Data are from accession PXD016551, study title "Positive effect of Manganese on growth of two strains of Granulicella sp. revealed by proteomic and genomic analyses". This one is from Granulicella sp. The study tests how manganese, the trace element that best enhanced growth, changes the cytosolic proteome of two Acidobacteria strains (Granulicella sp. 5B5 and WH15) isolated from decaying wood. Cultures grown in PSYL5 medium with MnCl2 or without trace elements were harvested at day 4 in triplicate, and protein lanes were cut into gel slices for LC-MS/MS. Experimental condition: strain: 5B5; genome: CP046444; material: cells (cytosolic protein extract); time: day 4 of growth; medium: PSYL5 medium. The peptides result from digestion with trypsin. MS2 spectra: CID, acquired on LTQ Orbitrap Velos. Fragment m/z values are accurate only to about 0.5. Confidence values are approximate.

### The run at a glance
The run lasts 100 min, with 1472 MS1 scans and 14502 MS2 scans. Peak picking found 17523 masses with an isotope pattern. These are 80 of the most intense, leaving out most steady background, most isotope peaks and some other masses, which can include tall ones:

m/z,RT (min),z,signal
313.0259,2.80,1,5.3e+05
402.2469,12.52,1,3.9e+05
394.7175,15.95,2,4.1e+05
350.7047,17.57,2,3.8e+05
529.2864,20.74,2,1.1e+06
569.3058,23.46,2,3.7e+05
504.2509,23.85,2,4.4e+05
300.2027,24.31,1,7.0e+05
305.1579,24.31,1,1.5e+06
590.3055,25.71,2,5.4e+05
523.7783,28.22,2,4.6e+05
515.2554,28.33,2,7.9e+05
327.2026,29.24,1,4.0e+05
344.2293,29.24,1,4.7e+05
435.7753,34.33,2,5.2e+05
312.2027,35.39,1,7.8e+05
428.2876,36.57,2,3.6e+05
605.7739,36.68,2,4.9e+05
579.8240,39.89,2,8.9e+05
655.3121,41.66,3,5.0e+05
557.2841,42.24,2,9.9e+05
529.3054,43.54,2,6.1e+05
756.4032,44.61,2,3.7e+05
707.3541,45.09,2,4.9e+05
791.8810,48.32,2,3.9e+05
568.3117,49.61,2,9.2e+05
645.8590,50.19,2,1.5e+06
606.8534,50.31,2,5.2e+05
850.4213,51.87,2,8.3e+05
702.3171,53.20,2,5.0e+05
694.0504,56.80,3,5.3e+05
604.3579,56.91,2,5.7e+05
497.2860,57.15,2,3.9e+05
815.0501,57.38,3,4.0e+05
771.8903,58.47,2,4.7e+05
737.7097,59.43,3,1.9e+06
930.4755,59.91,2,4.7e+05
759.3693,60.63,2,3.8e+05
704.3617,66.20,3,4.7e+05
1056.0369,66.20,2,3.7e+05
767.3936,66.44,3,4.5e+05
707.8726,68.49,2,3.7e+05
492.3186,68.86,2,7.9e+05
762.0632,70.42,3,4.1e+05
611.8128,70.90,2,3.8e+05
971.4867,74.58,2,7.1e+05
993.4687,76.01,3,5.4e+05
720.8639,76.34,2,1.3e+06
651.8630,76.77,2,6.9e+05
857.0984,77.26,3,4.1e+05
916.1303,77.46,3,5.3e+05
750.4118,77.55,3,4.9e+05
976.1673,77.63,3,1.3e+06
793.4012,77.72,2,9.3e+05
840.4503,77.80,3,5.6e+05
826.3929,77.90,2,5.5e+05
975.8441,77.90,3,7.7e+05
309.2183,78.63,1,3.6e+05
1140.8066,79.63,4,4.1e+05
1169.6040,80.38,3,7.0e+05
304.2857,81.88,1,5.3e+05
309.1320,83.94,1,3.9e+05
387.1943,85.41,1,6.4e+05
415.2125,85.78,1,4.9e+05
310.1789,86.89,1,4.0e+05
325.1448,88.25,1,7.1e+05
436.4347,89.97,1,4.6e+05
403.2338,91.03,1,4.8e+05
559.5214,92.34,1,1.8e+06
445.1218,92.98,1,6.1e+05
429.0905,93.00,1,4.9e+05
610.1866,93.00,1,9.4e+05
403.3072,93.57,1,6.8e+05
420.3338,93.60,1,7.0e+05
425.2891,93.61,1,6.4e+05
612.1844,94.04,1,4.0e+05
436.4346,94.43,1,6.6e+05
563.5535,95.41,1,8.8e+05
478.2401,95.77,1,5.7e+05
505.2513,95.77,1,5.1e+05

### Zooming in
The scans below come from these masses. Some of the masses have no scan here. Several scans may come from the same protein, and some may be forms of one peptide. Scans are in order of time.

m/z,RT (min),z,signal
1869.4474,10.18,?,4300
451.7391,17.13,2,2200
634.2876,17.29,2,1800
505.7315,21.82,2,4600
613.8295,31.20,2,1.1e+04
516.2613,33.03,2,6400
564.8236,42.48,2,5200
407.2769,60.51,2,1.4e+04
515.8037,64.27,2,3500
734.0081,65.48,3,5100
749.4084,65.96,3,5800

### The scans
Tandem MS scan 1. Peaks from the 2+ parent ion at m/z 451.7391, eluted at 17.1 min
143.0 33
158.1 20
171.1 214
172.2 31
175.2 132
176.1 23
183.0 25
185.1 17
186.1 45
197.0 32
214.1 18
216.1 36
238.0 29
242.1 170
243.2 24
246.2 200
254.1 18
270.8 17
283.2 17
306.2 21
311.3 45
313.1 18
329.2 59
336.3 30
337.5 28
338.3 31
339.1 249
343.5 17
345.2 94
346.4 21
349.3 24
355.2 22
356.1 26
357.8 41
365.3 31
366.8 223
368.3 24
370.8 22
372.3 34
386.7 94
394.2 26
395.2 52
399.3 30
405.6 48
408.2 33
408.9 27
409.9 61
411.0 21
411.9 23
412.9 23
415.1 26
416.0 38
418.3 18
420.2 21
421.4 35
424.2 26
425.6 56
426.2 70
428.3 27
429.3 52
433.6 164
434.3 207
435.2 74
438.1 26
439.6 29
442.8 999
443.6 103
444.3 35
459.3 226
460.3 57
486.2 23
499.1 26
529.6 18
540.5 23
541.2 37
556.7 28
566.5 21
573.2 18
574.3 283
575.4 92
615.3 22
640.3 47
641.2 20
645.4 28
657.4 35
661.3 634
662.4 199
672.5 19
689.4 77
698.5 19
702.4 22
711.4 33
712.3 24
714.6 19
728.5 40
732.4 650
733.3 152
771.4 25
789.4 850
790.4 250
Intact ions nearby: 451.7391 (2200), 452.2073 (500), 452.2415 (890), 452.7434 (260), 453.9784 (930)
What it could be:
- IGASDNVAR	99%
Source protein: DNA mismatch repair protein MutS (mutS, A0A7W8E464, Granulicella aggregans)
Peaks accounted for: 175.2 is y1 +R, 246.2 is y2 +A, 345.2 is y3 +V, 459.3 is y4 +N, 574.3 is y5 +D, 661.3 is y6 +S, 732.4 is y7 +A, 366.8 is y7(2+), 789.4 is y8 +G, 171.1 is b2 +IG, 242.1 is b3 +A, 329.2 is b4 +S, 444.3 is b5 +D, 657.4 is b7 +NV, 158.1 is y1-NH3, 771.4 is y8-H2O, 311.3 is b4-H2O, 426.2 is b5-H2O, 640.3 is b7-NH3, 442.8 is precursor-H2O(2+), 460.3 is y4+i, 575.4 is y5+i, 641.2 is b7-NH3+i, 662.4 is y6+i, 733.3 is y7+i, 790.4 is y8+i

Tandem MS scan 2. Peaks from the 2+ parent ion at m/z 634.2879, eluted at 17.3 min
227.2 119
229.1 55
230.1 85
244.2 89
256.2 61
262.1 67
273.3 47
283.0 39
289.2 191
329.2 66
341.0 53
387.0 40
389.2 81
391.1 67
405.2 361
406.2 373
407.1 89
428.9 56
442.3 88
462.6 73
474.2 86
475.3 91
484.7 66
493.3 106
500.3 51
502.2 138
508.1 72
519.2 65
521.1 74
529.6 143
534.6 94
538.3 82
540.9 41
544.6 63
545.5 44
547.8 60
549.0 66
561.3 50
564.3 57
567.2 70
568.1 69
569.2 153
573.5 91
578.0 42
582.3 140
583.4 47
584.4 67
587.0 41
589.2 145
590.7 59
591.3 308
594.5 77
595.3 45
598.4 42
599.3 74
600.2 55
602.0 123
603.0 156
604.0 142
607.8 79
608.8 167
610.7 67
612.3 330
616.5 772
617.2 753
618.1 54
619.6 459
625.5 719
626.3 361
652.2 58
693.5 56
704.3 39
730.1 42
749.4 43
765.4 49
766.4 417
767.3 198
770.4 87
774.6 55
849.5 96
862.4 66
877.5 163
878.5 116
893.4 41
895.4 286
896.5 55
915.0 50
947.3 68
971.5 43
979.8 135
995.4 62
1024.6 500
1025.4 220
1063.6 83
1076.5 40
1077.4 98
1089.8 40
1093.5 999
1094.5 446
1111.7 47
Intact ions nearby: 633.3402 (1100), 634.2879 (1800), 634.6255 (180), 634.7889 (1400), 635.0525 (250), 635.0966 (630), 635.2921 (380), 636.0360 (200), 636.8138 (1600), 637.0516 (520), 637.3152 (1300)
What it could be: unknown

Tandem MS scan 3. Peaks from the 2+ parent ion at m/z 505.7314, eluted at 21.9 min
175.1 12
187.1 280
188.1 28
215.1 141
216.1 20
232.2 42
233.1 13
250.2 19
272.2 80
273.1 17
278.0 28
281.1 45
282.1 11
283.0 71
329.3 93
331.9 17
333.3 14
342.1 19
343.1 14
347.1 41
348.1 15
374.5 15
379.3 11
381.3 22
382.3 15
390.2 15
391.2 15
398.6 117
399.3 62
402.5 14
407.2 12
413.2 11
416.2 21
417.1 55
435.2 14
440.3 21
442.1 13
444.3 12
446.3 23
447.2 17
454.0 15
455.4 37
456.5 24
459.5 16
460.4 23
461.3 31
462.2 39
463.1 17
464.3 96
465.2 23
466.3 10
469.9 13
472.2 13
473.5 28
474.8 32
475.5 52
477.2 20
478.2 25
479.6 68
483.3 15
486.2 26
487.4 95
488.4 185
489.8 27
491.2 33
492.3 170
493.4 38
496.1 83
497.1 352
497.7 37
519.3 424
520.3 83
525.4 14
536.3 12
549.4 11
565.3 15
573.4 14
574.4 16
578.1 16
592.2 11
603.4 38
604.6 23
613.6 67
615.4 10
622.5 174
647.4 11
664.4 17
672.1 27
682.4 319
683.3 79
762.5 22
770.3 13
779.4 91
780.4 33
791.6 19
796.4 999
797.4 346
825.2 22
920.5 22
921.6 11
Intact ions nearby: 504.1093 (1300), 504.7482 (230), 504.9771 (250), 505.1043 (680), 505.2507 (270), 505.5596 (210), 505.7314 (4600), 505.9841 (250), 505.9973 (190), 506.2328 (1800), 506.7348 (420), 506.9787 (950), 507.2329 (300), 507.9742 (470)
What it could be:
- TLNYGDDGR	99%
Source protein: 1,4-dihydroxy-6-naphtoate synthase (mqnD, A0A4V1L5F2, Granulicella sibirica)
Peaks accounted for: 232.2 is y2 +GR, 347.1 is y3 +D, 462.2 is y4 +D, 519.3 is y5 +G, 682.4 is y6 +Y, 796.4 is y7 +N, 398.6 is y7(2+), 455.4 is y8(2+) +L, 329.3 is b3 +TLN, 492.3 is b4 +Y, 779.4 is b7 +GDD, 762.5 is b7-NH3, 187.1 is a2, 464.3 is a4, 215.1 is b2 or y2-NH3, 497.1 is precursor-H2O(2+), 493.4 is b4+i, 520.3 is y5+i, 683.3 is y6+i, 780.4 is b7+i, 797.4 is y7+i

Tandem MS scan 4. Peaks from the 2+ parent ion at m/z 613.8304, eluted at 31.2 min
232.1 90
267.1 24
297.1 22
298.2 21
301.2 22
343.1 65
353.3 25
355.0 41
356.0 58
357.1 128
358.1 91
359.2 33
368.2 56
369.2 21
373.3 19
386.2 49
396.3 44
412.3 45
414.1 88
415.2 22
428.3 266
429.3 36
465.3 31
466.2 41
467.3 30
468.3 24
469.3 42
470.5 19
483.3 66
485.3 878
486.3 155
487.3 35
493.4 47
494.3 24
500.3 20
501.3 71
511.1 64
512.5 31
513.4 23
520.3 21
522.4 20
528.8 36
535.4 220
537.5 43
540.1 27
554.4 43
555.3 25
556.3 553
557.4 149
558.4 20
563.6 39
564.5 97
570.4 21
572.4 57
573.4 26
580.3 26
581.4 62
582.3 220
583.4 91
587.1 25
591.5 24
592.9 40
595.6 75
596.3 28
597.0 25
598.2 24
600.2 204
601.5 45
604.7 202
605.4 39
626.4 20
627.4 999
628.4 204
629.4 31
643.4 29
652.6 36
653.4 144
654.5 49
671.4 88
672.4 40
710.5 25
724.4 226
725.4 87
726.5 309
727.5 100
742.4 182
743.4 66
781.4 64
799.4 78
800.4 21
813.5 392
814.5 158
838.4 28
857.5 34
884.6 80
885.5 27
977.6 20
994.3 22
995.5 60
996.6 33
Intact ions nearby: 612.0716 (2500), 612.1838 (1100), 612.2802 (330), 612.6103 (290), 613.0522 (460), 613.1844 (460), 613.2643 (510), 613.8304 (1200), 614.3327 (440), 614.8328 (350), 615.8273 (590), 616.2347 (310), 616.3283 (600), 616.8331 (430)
What it could be: no peptide assigned

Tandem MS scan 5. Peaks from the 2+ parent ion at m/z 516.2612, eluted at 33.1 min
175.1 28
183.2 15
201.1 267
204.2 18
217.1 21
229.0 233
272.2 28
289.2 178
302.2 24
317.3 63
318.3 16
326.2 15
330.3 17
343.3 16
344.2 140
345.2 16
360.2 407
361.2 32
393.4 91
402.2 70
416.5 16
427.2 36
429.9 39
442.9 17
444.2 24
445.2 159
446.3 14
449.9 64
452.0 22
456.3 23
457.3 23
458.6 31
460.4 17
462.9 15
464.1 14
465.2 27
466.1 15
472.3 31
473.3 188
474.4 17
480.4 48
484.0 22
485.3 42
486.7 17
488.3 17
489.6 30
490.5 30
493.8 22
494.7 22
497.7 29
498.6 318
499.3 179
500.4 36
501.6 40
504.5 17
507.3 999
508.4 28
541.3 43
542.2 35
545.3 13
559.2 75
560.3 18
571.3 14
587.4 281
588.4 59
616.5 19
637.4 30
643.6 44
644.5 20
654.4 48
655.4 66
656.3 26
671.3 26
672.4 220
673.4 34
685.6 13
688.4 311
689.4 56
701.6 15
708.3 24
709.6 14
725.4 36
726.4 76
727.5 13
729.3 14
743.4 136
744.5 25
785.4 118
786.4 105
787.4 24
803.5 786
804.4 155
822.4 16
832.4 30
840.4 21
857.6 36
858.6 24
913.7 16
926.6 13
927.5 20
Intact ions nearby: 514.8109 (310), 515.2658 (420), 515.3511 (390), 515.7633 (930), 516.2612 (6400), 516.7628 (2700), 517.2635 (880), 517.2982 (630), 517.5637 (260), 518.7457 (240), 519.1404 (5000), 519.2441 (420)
What it could be:
- DLDTNLANR	99%
Source protein: a variant or close relative of 1,4-dihydroxy-6-naphtoate synthase (mqnD, A0A4V1L5F2, Granulicella sibirica)
Peaks accounted for: 175.1 is y1 +R, 289.2 is y2 +N, 360.2 is y3 +A, 473.3 is y4 +L, 587.4 is y5 +N, 688.4 is y6 +T, 803.5 is y7 +D, 229.0 is b2 +DL, 344.2 is b3 +D, 445.2 is b4 +T, 559.2 is b5 +N, 672.4 is b6 +L, 743.4 is b7 +A, 272.2 is y2-NH3, 456.3 is y4-NH3, 671.3 is y6-NH3, 785.4 is y7-H2O, 393.4 is y7-H2O(2+), 427.2 is b4-H2O, 541.3 is b5-H2O, 654.4 is b6-H2O, 655.4 is b6-NH3, 725.4 is b7-H2O, 726.4 is b7-NH3, 840.4 is b8-NH3, 201.1 is a2, 507.3 is precursor-H2O(2+), 361.2 is y3+i, 446.3 is b4+i, 474.4 is y4+i, 560.3 is b5+i, 588.4 is y5+i, 656.3 is b6-NH3+i, 673.4 is b6+i, 689.4 is y6+i, 727.5 is b7-NH3+i, 744.5 is b7+i, 804.4 is y7+i

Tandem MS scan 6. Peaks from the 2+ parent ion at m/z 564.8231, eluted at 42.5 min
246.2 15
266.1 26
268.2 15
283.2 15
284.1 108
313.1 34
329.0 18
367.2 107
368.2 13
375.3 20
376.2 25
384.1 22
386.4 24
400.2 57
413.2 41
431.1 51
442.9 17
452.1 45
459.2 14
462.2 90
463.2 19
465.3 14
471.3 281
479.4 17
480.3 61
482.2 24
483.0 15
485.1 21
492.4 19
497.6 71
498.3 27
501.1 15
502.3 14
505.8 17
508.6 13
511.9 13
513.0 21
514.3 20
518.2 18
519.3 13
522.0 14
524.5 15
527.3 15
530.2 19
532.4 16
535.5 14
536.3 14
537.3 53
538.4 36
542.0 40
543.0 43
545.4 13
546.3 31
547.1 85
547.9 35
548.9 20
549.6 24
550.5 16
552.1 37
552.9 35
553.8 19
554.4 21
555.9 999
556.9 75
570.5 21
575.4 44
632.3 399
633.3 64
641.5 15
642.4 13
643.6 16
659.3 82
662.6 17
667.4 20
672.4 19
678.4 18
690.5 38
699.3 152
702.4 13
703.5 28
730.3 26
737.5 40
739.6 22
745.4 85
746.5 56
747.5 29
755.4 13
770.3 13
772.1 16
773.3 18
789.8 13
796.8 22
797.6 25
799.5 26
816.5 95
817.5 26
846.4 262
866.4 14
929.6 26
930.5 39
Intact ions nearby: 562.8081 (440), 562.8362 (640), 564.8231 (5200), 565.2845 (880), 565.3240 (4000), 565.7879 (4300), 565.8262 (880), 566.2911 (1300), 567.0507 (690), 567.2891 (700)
What it could be:
- QAIAIGLSEAR	99%
Source protein: Histone H1-like protein (HDF16_003164, A0A7W7ZEI3, Granulicella aggregans)
Peaks accounted for: 462.2 is y4, 575.4 is y5 +L, 632.3 is y6 +G, 745.4 is y7 +I, 816.5 is y8 +A, 929.6 is y9 +I, 313.1 is b3 +QAI, 554.4 is b6 +AIG, 667.4 is b7 +L, 799.5 is y8-NH3, 367.2 is b4-NH3, 480.3 is b5-NH3, 537.3 is b6-NH3, 737.5 is b8-NH3, 555.9 is precursor-H2O(2+), 368.2 is b4-NH3+i, 463.2 is y4+i, 633.3 is y6+i, 817.5 is y8+i

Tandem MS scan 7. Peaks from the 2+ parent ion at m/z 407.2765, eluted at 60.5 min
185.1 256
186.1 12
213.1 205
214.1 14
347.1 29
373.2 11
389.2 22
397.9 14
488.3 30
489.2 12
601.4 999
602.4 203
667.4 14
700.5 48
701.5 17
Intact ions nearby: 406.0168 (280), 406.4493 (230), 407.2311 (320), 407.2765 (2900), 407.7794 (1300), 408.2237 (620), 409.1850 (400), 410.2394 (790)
What it could be:
- LVLDLIK	95%
- LVLLVEK	5%
The evidence is split between these peptides.
Source protein: Large ribosomal subunit protein uL22 (rplV, A0A7W8E3F6, Granulicella aggregans)
Peaks accounted for (top candidate): 373.2 is y3 +LIK, 488.3 is y4 +D, 601.4 is y5 +L, 700.5 is y6 +V, 213.1 is b2 +LV, 667.4 is b6, 185.1 is a2, 489.2 is y4+i, 602.4 is y5+i, 701.5 is y6+i

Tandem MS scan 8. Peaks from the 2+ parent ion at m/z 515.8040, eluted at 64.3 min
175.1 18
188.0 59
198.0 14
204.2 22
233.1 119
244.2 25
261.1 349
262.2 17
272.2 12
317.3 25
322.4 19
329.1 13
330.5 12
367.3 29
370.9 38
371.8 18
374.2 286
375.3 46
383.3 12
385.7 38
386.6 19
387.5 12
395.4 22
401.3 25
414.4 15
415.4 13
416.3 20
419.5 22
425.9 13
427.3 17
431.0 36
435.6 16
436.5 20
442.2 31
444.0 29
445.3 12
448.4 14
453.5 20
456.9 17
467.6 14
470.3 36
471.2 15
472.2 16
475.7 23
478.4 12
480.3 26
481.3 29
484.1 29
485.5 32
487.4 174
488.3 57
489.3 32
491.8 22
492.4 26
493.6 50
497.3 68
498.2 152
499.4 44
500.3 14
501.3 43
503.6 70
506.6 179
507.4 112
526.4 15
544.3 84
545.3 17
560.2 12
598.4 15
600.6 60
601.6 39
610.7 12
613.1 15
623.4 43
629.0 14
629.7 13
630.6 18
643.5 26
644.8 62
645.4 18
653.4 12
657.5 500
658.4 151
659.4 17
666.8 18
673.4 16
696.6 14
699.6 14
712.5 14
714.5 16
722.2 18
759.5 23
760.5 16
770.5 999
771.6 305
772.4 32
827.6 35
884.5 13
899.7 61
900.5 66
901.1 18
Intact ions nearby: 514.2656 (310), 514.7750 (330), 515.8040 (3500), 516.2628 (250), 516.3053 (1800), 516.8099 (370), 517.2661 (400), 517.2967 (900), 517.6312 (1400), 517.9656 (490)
What it could be:
- MEIGLIGLGK	99%
Source protein: 6-phosphogluconate dehydrogenase (HDF16_003972, A0A7W7ZGL0, Granulicella aggregans)
Peaks accounted for: 204.2 is y2 +GK, 317.3 is y3 +L, 487.4 is y5 +IG, 600.6 is y6 +L, 657.5 is y7 +G, 770.5 is y8 +I, 899.7 is y9 +E, 261.1 is b2 +ME, 544.3 is b5 +IGL, 827.6 is b8 +IGL, 470.3 is y5-NH3, 233.1 is a2, 374.2 is b3 or y4, 506.6 is precursor-H2O(2+), 471.2 is y5-NH3+i, 488.3 is y5+i, 545.3 is b5+i, 658.4 is y7+i, 771.6 is y8+i

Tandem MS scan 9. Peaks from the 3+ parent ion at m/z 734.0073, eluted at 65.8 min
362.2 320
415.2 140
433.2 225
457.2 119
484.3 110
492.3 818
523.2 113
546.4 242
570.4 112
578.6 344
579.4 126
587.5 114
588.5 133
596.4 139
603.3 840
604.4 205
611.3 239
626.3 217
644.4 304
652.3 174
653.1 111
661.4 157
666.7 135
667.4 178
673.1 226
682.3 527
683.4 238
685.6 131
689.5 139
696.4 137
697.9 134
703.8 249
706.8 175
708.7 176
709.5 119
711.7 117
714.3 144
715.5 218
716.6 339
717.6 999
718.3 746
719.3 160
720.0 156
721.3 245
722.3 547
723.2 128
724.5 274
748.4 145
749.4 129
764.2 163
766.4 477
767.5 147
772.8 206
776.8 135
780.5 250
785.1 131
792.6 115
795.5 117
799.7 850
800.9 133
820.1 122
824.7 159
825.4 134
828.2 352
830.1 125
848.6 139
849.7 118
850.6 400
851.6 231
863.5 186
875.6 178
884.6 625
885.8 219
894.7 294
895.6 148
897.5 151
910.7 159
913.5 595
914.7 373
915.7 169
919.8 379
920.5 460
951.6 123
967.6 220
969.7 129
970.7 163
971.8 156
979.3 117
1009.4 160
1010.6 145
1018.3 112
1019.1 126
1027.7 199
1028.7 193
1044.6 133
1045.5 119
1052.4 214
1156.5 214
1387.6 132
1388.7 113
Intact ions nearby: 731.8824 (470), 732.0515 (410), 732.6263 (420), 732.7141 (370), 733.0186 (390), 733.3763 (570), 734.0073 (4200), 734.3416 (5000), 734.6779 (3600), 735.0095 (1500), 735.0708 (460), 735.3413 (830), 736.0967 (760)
What it could be:
- IAHSPDSDDAFMFYGLATNK	99%
Source protein: 1,4-dihydroxy-6-naphtoate synthase (mqnD, A0A4V1L5F2, Granulicella sibirica)
Peaks accounted for: 362.2 is y3 +TNK, 433.2 is y4 +A, 546.4 is y5 +L, 603.3 is y6 +G, 766.4 is y7 +Y, 913.5 is y8 +F, 1044.6 is y9 +M, 596.4 is y10(2+) +F, 689.5 is y12(2+) +DA, 1009.4 is b10, 1156.5 is b11 +F, 578.6 is b11(2+), 644.4 is b12(2+) +M, 718.3 is b13(2+) +F, 799.7 is b14(2+) +Y, 828.2 is b15(2+) +G, 884.6 is b16(2+) +L, 919.8 is b17(2+) +A, 970.7 is b18(2+) +T, 1027.7 is b19(2+) +N, 415.2 is y4-H2O, 748.4 is y7-H2O, 604.4 is y6+i, 767.5 is y7+i

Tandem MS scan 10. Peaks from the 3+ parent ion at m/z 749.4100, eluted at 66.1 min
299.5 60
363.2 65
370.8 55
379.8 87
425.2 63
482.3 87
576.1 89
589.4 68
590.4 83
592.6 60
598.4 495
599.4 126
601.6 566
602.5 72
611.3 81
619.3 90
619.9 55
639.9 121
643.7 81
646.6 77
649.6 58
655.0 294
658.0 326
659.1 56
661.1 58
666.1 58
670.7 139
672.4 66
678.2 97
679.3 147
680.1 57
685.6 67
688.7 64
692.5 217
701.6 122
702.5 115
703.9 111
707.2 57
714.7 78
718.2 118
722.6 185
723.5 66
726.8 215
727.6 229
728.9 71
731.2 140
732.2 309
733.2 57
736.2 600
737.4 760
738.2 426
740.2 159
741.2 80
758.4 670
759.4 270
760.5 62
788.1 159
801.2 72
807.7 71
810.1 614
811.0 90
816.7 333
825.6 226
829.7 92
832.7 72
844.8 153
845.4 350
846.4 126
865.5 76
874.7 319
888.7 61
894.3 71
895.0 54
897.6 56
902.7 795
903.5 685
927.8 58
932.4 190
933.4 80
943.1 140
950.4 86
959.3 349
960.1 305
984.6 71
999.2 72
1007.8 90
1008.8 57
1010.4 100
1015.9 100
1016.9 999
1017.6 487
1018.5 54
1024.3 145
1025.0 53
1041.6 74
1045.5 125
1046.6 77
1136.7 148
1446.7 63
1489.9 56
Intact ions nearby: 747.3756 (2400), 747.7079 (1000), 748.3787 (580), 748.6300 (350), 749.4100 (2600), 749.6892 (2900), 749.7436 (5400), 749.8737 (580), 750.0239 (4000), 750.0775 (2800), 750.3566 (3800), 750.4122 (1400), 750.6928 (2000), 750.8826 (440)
What it could be: not identified

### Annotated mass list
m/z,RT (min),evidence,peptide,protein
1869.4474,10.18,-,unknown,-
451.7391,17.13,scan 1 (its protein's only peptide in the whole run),IGASDNVAR,mutS (rests on one peptide)
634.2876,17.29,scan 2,unknown,-
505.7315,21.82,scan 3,TLNYGDDGR,mqnD
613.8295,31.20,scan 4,unknown,-
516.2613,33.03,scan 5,DLDTNLANR,a variant or close relative of mqnD
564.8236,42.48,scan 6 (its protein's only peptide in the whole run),QAIAIGLSEAR,Histone H1-like protein (A0A7W7ZEI3) (rests on one peptide)
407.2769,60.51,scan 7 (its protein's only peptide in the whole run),LVLDLIK,rplV (rests on one peptide)
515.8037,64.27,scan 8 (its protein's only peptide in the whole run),MEIGLIGLGK,6-phosphogluconate dehydrogenase (A0A7W7ZGL0) (rests on one peptide)
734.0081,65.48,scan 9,IAHSPDSDDAFMFYGLATNK,mqnD
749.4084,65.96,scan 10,unknown,-

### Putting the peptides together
- Scans 3, 5 and 9: 3 peptides of 1,4-dihydroxy-6-naphtoate synthase (mqnD, A0A4V1L5F2, Granulicella sibirica) or of its close relatives.